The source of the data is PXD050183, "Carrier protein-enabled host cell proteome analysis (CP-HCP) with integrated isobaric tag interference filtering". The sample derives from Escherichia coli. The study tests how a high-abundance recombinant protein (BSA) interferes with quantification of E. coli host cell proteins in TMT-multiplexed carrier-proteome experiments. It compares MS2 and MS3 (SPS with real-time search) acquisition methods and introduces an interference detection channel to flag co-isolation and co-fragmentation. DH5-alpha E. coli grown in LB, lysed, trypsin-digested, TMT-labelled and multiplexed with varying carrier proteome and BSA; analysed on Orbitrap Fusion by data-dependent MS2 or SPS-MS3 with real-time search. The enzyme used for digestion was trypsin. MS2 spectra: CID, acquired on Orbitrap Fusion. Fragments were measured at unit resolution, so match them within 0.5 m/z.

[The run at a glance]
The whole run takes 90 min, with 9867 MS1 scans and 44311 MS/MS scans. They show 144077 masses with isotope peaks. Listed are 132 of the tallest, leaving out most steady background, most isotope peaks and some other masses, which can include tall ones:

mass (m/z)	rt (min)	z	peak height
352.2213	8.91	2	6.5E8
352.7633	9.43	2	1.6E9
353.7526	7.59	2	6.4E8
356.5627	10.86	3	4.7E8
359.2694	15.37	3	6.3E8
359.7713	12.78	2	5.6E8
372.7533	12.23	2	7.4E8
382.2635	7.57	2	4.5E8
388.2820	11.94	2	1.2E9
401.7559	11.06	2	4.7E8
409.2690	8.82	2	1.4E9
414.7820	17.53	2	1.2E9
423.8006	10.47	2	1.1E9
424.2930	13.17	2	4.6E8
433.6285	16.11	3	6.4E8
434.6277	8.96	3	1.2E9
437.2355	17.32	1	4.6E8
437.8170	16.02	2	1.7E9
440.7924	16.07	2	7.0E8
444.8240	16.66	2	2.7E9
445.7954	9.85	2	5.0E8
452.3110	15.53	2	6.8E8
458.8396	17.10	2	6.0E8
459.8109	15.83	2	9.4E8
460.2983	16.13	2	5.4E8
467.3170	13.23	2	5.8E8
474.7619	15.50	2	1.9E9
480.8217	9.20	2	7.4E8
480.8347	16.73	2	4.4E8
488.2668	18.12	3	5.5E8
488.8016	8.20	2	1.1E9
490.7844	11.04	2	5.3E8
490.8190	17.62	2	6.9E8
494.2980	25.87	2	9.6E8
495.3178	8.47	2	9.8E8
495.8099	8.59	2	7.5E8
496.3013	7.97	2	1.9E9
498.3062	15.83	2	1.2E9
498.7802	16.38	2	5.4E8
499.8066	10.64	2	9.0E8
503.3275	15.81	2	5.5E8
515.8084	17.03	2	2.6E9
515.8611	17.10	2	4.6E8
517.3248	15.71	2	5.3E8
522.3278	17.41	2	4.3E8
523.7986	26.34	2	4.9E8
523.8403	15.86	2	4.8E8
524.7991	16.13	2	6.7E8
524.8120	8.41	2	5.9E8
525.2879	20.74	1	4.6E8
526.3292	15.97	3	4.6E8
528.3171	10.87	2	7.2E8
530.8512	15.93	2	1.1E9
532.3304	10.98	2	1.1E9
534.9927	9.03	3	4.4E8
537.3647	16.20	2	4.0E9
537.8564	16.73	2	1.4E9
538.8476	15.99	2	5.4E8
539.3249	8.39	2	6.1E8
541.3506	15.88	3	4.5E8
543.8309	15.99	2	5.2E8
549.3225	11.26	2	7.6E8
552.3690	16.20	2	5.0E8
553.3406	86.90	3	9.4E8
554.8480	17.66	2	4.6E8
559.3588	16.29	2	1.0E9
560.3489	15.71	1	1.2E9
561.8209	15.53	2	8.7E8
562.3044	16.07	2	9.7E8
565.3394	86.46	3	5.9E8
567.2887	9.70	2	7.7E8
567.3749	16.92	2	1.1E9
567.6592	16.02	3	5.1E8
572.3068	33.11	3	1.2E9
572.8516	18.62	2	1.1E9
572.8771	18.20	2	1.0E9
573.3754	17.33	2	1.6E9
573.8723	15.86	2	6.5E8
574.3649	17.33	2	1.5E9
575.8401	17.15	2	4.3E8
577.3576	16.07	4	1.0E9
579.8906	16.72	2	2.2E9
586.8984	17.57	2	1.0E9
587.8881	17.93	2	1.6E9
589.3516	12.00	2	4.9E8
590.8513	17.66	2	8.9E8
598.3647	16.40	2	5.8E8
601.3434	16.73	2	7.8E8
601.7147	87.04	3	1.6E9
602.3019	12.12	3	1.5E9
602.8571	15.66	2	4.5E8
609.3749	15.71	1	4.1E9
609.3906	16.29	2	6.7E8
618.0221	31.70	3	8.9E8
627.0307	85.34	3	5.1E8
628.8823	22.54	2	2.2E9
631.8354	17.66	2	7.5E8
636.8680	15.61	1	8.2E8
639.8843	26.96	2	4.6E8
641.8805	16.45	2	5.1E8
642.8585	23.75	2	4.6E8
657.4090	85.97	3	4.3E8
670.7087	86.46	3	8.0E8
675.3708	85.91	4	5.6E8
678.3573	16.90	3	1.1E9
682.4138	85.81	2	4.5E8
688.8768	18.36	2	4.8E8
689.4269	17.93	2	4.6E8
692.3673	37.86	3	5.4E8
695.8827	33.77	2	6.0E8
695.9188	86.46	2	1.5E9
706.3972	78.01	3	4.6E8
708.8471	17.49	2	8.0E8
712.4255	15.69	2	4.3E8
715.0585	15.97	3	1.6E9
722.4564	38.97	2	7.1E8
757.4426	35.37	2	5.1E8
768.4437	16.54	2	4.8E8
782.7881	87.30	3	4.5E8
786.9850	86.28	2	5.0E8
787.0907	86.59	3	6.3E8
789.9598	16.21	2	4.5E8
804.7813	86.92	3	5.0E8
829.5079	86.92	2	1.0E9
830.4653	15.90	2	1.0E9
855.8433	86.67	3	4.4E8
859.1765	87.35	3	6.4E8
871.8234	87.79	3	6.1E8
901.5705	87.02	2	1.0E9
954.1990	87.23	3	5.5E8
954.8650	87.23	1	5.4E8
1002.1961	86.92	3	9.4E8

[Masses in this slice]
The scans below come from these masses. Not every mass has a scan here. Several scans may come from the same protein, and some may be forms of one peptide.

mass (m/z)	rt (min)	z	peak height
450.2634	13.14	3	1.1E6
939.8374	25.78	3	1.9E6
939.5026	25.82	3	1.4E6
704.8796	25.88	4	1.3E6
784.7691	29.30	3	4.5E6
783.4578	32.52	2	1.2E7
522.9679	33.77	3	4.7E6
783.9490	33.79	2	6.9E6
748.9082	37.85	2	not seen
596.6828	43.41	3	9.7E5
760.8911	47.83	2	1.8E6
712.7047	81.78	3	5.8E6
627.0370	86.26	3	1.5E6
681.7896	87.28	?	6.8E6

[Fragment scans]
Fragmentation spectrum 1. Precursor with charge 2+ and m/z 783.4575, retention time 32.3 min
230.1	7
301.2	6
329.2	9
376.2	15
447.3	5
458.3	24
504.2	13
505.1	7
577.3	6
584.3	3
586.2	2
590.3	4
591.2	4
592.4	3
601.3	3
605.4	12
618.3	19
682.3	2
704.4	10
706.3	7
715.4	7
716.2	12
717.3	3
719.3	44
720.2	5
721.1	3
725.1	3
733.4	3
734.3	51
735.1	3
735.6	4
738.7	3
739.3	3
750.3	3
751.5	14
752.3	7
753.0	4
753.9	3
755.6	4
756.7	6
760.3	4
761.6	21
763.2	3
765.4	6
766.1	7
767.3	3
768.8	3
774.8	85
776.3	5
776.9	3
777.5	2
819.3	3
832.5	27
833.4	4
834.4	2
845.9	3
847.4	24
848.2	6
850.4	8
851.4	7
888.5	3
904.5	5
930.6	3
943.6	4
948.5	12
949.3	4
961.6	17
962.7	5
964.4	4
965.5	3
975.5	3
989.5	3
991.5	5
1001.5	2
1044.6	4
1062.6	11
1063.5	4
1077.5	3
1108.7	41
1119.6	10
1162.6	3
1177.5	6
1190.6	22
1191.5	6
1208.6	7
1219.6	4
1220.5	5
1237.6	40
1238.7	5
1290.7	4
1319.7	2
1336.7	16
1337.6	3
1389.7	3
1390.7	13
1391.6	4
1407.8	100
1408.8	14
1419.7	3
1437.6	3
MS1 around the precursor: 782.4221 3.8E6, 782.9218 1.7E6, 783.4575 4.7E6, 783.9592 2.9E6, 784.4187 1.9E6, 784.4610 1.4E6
Possible peptides:
#1 [TMT6plex]-VEFEITNGAK[TMT6plex] (confidence 0.99)
Source protein: Cold shock-like protein CspE (cspE, P0A974)
Fragment assignments: y1 (376.2) | y2 (447.3) | y3 (504.2) | y4 (618.3) | y5 (719.3) | y6 (832.5) | y7 (961.6) | y8 (1108.7) | y9 (1237.6) | b1 (329.2) | b2 (458.3) | b3 (605.4) | b4 (734.3) | b5 (847.4) | b6 (948.5) | b7 (1062.6) | b8 (1119.6) | b9 (1190.6) | y4-NH3 (601.3) | y9-H2O (1219.6) | b4-H2O (716.2) | b6-H2O (930.6) | b7-H2O (1044.6) | a1 (301.2) | a3 (577.3) | a4 (706.3) | a9 (1162.6) | prec-H2O++ (774.8) | y5 M+1 (720.2) | y6 M+1 (833.4) | b5 M+1 (848.2) | b6 M+1 (949.3) | y7 M+1 (962.7) | b7 M+1 (1063.5) | b9 M+1 (1191.5) | y9 M+1 (1238.7)

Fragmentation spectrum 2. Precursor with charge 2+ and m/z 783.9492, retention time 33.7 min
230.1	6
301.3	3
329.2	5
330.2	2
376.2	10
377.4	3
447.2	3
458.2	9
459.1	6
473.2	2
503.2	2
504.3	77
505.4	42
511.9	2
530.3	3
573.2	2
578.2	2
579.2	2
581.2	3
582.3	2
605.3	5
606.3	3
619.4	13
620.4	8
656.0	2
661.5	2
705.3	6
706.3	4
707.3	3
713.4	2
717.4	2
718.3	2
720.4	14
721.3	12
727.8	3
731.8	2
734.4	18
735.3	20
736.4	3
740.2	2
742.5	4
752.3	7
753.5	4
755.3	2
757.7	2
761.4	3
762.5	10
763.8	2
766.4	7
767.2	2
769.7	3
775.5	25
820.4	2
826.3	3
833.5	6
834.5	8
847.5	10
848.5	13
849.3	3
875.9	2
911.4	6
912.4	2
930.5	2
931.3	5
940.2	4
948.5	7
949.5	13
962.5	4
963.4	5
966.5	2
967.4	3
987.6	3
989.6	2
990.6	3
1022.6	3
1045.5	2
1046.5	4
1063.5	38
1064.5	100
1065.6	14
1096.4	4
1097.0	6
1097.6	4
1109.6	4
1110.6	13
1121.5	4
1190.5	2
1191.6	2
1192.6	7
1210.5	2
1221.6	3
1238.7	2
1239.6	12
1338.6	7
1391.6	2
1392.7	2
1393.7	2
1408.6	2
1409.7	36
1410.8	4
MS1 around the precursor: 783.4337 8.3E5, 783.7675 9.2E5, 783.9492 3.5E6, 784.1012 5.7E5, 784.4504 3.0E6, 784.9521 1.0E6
Compared with scan 1, the neutral mass is about 0.98 Da heavier. Shared peaks include scan 1's b2, b3, b4, b5, b6, y1, y2 and y3.
Possible peptides:
#1 [TMT6plex]-VEFEITN[Deamidated]GAK[TMT6plex] (confidence 0.99)
Source protein: Cold shock-like protein CspE (cspE, P0A974)
Fragment assignments: y1 (376.2) | y2 (447.2) | y3 (504.3) | y4 (619.4) | y5 (720.4) | y6 (833.5) | y7 (962.5) | y8 (1109.6) | y9 (1238.7) | b1 (329.2) | b2 (458.2) | b3 (605.3) | b4 (734.4) | b5 (847.5) | b6 (948.5) | b7 (1063.5) | b9 (1191.6) | y9-NH3 (1221.6) | b6-H2O (930.5) | b7-H2O (1045.5) | b7-NH3 (1046.5) | a1 (301.3) | y1 M+1 (377.4)

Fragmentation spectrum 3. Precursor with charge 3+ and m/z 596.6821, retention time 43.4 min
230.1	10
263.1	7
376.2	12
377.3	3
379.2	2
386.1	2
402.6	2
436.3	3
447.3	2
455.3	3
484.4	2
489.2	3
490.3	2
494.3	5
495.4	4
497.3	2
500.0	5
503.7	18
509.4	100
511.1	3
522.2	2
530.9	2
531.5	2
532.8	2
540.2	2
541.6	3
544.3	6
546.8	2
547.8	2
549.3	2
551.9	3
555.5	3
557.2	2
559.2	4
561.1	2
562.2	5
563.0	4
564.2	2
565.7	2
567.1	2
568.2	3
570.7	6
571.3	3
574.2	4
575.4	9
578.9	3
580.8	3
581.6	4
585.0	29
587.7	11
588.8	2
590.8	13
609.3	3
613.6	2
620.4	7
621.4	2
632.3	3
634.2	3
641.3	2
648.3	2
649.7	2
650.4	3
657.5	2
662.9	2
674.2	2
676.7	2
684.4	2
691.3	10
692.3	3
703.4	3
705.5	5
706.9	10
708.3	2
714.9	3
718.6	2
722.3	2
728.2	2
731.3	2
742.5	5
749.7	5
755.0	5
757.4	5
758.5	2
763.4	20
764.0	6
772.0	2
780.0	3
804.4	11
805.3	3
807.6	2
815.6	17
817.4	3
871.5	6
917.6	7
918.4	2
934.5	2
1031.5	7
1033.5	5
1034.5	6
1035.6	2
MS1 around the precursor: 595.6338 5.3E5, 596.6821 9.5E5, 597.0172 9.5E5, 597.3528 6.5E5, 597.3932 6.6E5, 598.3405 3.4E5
Possible peptides:
#1 [TMT6plex]-GEQFLINHK[TMT6plex]PF (confidence 0.99)
Source protein: Beta-glucuronidase (uidA, P05804)
Fragment assignments: y2 (263.1) | y3 (620.4) | y4 (757.4) | y5 (871.5) | y5++ (436.3) | y7++ (549.3) | b3 (544.3) | b4 (691.3) | b5 (804.4) | b6 (917.6) | b7 (1031.5) | b8++ (585.0) | b9++ (763.4) | b9+++ (509.4) | prec-H2O+++ (590.8) | y3 M+1 (621.4) | b4 M+1 (692.3) | y4 M+1 (758.5) | b5 M+1 (805.3) | b6 M+1 (918.4)

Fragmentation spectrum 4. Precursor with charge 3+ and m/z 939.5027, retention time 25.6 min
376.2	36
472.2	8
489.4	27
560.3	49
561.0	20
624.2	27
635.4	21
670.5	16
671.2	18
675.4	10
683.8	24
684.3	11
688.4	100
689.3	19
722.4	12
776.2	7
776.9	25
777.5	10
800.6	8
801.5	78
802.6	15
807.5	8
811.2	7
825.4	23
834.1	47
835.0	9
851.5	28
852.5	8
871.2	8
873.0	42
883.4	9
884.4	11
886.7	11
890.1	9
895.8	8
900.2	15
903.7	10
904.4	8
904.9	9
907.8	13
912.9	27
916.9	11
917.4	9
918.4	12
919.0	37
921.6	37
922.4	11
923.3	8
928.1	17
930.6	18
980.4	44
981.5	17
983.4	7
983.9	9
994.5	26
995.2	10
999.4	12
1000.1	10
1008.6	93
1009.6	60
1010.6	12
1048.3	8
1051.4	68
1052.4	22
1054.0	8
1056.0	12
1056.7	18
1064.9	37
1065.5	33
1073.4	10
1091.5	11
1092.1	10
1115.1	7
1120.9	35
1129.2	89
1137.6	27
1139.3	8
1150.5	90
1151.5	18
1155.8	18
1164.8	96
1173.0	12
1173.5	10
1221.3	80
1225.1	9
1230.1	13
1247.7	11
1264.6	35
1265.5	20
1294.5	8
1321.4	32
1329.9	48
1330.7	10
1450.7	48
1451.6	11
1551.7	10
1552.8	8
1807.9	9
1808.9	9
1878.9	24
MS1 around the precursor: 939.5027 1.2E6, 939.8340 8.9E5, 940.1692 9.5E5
Possible peptides:
#1 [TMT6plex]-ELYSEEAVNGETQQAHLQAIK[TMT6plex] (confidence 0.99)
Source protein: Beta-glucuronidase (uidA, P05804)
Fragment assignments: y1 (376.2) | y2 (489.4) | y3 (560.3) | y4 (688.4) | y5 (801.5) | y7 (1009.6) | y8 (1137.6) | y10++ (683.8) | y13++ (834.1) | y14++ (883.4) | y15++ (919.0) | y16++ (983.9) | y17++ (1048.3) | y18++ (1091.5) | y19++ (1173.0) | y20++ (1230.1) | b2 (472.2) | b3 (635.4) | b4 (722.4) | b5 (851.5) | b6 (980.4) | b7 (1051.4) | b8 (1150.5) | b9 (1264.6) | b11 (1450.7) | b12 (1551.7) | b12++ (776.2) | b14 (1807.9) | b14++ (904.4) | b15 (1878.9) | b16++ (1008.6) | b17++ (1064.9) | b18++ (1129.2) | b19++ (1164.8) | b20++ (1221.3) | y4-H2O (670.5) | y9-H2O (1247.7) | b17-H2O++ (1056.0) | y4 M+1 (689.3) | y5 M+1 (802.6) | b5 M+1 (852.5) | b6 M+1 (981.5) | y7 M+1 (1010.6) | b7 M+1 (1052.4) | b8 M+1 (1151.5) | b9 M+1 (1265.5) | b11 M+1 (1451.6) | b14 M+1 (1808.9)

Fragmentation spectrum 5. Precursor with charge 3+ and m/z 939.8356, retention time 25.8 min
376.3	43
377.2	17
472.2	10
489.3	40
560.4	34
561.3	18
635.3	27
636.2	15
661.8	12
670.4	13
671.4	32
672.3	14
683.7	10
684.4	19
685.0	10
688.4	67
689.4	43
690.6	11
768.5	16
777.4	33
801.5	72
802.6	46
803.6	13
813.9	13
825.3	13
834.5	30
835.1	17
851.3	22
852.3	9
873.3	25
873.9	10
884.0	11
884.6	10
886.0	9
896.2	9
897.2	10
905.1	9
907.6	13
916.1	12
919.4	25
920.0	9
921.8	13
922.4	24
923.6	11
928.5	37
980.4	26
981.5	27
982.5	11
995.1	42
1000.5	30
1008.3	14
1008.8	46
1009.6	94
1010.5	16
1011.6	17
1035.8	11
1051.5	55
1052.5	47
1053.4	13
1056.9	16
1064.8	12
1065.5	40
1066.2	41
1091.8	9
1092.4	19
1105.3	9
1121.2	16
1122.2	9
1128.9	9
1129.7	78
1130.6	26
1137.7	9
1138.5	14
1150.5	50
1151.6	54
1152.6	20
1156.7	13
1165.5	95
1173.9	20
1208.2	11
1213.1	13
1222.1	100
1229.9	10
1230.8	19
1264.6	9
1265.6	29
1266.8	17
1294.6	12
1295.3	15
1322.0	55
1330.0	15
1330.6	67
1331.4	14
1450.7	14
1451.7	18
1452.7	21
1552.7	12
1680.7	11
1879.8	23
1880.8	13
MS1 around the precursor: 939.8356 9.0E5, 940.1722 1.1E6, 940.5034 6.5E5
Compared with scan 4, this peptide measures about 1.00 Da heavier. Recurring here: scan 4's y2, y3, y4, y5, y7, y8, y13++ and y15++.
Possible peptides:
#1 [TMT6plex]-ELYSEEAVNGETQ[Deamidated]QAHLQAIK[TMT6plex] (confidence 0.55)
#2 [TMT6plex]-ELYSEEAVNGETQQ[Deamidated]AHLQAIK[TMT6plex] (confidence 0.25)
#3 [TMT6plex]-ELYSEEAVN[Deamidated]GETQQAHLQAIK[TMT6plex] (confidence 0.15)
The site of the modification is ambiguous.
Source protein: Beta-glucuronidase (uidA, P05804)
Fragment assignments (best match): y1 (376.3) | y2 (489.3) | y3 (560.4) | y4 (688.4) | y5 (801.5) | y7 (1009.6) | y8 (1137.7) | y10++ (684.4) | y12++ (777.4) | y13++ (834.5) | y14++ (884.0) | y15++ (919.4) | y19++ (1173.9) | b2 (472.2) | b3 (635.3) | b5 (851.3) | b6 (980.4) | b7 (1051.5) | b8 (1150.5) | b9 (1264.6) | b10++ (661.8) | b11 (1450.7) | b13 (1680.7) | b14++ (905.1) | b15 (1879.8) | b16++ (1008.8) | b17++ (1065.5) | b18++ (1129.7) | b19++ (1165.5) | y4-H2O (670.4) | y4-NH3 (671.4) | y4-NH3 M+1 (672.3) | y5 M+1 (802.6) | b5 M+1 (852.3) | y7 M+1 (1010.5) | b15 M+1 (1880.8)

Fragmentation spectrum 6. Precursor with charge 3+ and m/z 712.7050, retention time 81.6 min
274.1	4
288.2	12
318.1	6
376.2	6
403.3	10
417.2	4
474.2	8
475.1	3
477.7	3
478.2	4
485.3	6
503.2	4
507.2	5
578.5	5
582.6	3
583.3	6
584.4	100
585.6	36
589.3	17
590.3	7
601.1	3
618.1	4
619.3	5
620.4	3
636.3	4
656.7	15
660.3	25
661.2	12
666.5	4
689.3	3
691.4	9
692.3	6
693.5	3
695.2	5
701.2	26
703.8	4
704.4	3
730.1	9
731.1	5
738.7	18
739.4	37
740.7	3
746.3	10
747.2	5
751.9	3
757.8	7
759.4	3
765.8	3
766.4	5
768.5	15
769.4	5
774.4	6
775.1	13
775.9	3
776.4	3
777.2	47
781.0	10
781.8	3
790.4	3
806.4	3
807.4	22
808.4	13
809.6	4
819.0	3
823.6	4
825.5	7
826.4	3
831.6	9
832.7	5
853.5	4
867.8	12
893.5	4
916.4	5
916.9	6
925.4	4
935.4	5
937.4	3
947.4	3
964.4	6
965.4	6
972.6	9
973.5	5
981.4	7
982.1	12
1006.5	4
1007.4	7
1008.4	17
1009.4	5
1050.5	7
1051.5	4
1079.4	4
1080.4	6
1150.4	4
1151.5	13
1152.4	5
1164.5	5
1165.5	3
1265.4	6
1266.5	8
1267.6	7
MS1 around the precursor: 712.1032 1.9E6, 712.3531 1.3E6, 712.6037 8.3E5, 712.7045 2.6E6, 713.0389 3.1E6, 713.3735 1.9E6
Possible peptides:
#1 [TMT6plex]-AIAVPGSFNDQFADADIR (confidence 0.99)
Source protein: Beta-glucuronidase (uidA, P05804)
Fragment assignments: y2 (288.2) | y3 (403.3) | y5 (589.3) | y6 (660.3) | y7 (807.4) | y8 (935.4) | y9 (1050.5) | y10 (1164.5) | y14++ (777.2) | b3 (485.3) | b4 (584.4) | b7 (825.5) | b8 (972.6) | b15++ (867.8) | y7-NH3 (790.4) | b12-H2O++ (730.1) | y11++ or b11-H2O++ (656.7) | y5 M+1 (590.3) | y6 M+1 (661.2) | y7 M+1 (808.4) | b8 M+1 (973.5) | y9 M+1 (1051.5) | y10 M+1 (1165.5)

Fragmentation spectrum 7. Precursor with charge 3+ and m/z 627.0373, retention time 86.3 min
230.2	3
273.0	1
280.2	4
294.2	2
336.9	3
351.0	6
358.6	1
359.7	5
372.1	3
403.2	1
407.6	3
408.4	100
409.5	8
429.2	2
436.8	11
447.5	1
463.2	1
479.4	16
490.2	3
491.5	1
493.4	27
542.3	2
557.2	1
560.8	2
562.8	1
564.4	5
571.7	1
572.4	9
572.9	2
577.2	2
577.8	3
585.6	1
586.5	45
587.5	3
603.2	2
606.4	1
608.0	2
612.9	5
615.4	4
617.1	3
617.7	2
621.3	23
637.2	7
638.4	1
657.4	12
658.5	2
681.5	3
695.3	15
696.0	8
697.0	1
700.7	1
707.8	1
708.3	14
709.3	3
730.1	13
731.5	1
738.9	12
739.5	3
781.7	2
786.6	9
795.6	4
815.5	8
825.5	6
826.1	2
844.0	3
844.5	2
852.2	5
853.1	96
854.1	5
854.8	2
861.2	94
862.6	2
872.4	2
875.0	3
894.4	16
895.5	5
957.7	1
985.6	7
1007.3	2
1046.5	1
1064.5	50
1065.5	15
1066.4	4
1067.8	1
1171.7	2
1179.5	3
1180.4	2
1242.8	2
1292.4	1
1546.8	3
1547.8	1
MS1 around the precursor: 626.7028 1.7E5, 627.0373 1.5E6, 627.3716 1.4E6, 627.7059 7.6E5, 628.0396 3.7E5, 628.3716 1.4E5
Possible peptides:
#1 [TMT6plex]-K[TMT6plex]LDGLWAFSLDR (confidence 0.99)
Source protein: Beta-glucuronidase (uidA, P05804)
Fragment assignments: y4 (490.2) | y5 (637.2) | y6 (708.3) | y7 (894.4) | y9 (1064.5) | y10 (1179.5) | b1++ (294.2) | b2++ (351.0) | b3 (815.5) | b3++ (408.4) | b4++ (436.8) | b5 (985.6) | b5++ (493.4) | b6 (1171.7) | b6++ (586.5) | b7 (1242.8) | b8++ (695.3) | b9++ (738.9) | b10++ (795.6) | b11++ (853.1) | b7-H2O++ (612.9) | b9-H2O++ (730.1) | b10-H2O++ (786.6) | b11-H2O++ (844.0) | prec-H2O+++ (621.3) | y6 M+1 (709.3) | y7 M+1 (895.5) | y9 M+1 (1065.5) | y10 M+1 (1180.4)

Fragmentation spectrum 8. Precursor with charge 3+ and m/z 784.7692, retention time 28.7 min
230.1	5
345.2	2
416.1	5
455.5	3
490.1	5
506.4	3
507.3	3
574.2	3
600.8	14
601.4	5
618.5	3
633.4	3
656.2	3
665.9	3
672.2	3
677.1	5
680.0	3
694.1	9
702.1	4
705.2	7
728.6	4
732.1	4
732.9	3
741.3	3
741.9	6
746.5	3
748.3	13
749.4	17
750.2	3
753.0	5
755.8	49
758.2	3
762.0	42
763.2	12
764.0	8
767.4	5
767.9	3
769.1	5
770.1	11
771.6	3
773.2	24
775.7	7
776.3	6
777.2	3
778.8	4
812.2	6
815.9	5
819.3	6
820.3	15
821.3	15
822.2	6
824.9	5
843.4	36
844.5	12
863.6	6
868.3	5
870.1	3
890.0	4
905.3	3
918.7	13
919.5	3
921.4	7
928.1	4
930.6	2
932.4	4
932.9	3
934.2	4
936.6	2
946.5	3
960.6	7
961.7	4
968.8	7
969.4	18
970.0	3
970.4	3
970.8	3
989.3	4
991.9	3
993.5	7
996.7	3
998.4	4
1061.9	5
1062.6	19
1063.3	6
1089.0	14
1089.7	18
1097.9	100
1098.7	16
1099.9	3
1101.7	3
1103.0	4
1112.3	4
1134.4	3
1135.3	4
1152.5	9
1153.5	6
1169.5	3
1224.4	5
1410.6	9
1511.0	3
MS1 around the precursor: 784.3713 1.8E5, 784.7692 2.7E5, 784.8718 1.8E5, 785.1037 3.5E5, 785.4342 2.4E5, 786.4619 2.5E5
Possible peptides:
#1 [TMT6plex]-WTGMNFGEK[TMT6plex]PQQGGK[TMT6plex] (confidence 0.99)
Source protein: Beta-glucuronidase (uidA, P05804)
Fragment assignments: y6 (843.4) | y7++ (600.8) | y9++ (694.1) | y10++ (767.4) | y12++ (890.0) | y13++ (918.7) | y14++ (969.4) | b3 (574.2) | b4 (705.2) | b5 (819.3) | b8 (1152.5) | b9++ (755.8) | y6 M+1 (844.5) | b8 M+1 (1153.5)

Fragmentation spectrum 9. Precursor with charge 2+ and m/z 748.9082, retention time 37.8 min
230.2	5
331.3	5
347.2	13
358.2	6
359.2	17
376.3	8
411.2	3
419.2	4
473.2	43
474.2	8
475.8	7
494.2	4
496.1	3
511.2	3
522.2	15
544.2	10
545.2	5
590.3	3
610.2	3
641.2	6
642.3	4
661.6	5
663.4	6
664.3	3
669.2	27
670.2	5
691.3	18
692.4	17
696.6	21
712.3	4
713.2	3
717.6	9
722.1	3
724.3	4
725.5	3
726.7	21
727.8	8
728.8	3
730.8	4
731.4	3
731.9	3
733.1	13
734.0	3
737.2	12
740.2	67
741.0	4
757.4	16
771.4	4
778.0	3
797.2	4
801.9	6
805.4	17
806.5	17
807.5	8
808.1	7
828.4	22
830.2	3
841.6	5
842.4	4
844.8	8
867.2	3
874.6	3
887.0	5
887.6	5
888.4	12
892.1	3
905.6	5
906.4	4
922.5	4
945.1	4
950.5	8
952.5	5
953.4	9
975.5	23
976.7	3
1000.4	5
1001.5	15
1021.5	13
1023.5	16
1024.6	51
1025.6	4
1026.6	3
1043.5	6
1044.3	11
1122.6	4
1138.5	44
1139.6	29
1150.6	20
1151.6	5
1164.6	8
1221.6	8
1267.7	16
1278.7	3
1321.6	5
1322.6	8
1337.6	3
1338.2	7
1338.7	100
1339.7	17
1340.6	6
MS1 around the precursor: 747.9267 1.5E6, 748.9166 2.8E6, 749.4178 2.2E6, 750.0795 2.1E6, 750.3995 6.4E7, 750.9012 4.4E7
Possible peptides:
#1 [TMT6plex]-EYFAPLAEATR (confidence 0.99)
Source protein: Beta-glucuronidase (uidA, P05804)
Fragment assignments: y3 (347.2) | y7 (757.4) | y8 (828.4) | y9 (975.5) | y10 (1138.5) | b1 (359.2) | b2 (522.2) | b3 (669.2) | b6 (950.5) | b7 (1021.5) | b8 (1150.6) | b9 (1221.6) | b10 (1322.6) | a1 (331.3) | a2 (494.2) | a4 (712.3) | a6 (922.5) | a8 (1122.6) | b3 M+1 (670.2) | y9 M+1 (976.7) | y10 M+1 (1139.6) | b8 M+1 (1151.6)

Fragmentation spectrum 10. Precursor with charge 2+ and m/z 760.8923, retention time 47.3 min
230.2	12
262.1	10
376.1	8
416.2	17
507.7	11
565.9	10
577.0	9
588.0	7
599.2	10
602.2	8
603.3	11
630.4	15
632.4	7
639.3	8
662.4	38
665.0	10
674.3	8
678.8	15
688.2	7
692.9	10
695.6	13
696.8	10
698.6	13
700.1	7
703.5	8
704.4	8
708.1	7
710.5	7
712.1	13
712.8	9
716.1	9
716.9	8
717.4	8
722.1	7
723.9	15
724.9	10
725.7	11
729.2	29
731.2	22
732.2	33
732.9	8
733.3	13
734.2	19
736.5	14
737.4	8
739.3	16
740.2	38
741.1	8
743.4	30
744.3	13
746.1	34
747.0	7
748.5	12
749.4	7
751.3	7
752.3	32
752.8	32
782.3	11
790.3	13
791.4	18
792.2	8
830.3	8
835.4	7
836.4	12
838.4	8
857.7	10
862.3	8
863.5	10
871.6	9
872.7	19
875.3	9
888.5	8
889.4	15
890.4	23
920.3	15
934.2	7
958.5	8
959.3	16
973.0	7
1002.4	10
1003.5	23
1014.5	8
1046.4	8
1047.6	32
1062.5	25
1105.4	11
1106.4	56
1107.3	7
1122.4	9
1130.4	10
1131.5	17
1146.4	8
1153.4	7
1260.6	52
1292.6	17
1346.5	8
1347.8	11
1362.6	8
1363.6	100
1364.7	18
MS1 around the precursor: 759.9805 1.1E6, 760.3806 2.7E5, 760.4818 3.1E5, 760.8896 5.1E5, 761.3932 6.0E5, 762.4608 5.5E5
Possible peptides:
#1 [TMT6plex]-WWESALQESR (confidence 0.90)
Source protein: Beta-glucuronidase (uidA, P05804)
Fragment assignments: y2 (262.1) | y5 (632.4) | y9 (1105.4) | b1 (416.2) | b2 (602.2) | b3 (731.2) | b5 (889.4) | b6 (1002.4) | b7 (1130.4) | b9 (1346.5) | b5-H2O (871.6) | y7 or a4 (790.3) | prec-H2O++ (752.3) | prec-NH3++ (752.8)

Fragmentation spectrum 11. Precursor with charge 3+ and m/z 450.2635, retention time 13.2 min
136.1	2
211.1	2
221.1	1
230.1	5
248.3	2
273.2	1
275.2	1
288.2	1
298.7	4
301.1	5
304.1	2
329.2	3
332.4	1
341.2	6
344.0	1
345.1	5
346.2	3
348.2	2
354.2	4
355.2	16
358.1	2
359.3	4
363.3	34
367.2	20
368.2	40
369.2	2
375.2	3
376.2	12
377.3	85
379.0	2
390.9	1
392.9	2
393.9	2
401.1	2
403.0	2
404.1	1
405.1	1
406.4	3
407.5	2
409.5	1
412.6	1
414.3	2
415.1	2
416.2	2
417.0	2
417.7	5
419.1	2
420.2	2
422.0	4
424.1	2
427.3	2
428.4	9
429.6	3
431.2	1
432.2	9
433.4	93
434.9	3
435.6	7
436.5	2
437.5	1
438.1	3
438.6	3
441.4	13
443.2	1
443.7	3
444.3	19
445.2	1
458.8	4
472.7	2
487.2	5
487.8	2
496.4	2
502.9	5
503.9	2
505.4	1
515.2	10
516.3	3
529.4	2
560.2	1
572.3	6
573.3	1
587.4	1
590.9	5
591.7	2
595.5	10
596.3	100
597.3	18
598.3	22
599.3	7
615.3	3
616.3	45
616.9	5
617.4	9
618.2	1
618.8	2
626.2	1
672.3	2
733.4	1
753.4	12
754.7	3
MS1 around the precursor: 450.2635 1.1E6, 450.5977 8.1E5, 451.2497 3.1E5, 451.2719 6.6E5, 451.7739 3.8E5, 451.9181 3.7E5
Possible peptides:
#1 [TMT6plex]-DAVTHYGK[TMT6plex] (confidence 0.99)
Source protein: Beta-glucuronidase (uidA, P05804)
Fragment assignments: y1 (376.2) | y2 (433.4) | y3 (596.3) | y4++ (367.2) | y5++ (417.7) | y7++ (502.9) | b1 (345.1) | b3 (515.2) | b4 (616.3) | b5 (753.4) | b5++ (377.3) | b4-H2O (598.3) | b5-H2O++ (368.2) | prec-H2O+++ (444.3) | imm Y (136.1) | b3 M+1 (516.3) | y3 M+1 (597.3) | b4-H2O M+1 (599.3)

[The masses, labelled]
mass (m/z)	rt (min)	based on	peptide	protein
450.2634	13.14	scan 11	[TMT6plex]-DAVTHYGK[TMT6plex]	uidA
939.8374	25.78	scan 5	[TMT6plex]-ELYSEEAVNGETQ[Deamidated]QAHLQAIK[TMT6plex] (site uncertain)	uidA
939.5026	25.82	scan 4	[TMT6plex]-ELYSEEAVNGETQQAHLQAIK[TMT6plex]	uidA
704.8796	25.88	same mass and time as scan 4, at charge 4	[TMT6plex]-ELYSEEAVNGETQQAHLQAIK[TMT6plex]	uidA
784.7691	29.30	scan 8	[TMT6plex]-WTGMNFGEK[TMT6plex]PQQGGK[TMT6plex]	uidA
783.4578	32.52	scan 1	[TMT6plex]-VEFEITNGAK[TMT6plex]	cspE
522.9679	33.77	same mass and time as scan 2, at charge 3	[TMT6plex]-VEFEITN[Deamidated]GAK[TMT6plex]	cspE
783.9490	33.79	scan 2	[TMT6plex]-VEFEITN[Deamidated]GAK[TMT6plex]	cspE
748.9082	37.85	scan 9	[TMT6plex]-EYFAPLAEATR	uidA
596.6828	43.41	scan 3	[TMT6plex]-GEQFLINHK[TMT6plex]PF	uidA
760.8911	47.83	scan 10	[TMT6plex]-WWESALQESR	uidA
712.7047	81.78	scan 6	[TMT6plex]-AIAVPGSFNDQFADADIR	uidA
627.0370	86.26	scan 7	[TMT6plex]-K[TMT6plex]LDGLWAFSLDR	uidA
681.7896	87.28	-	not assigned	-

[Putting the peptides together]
- Scans 3, 4, 5, 6, 7, 8, 9, 10 and 11: 8 peptides of Beta-glucuronidase (uidA, P05804). These scans cover residues 14-25, 34-61, 89-96, 278-288, 373-393, 423-433 and 588-602 of its 603 residues.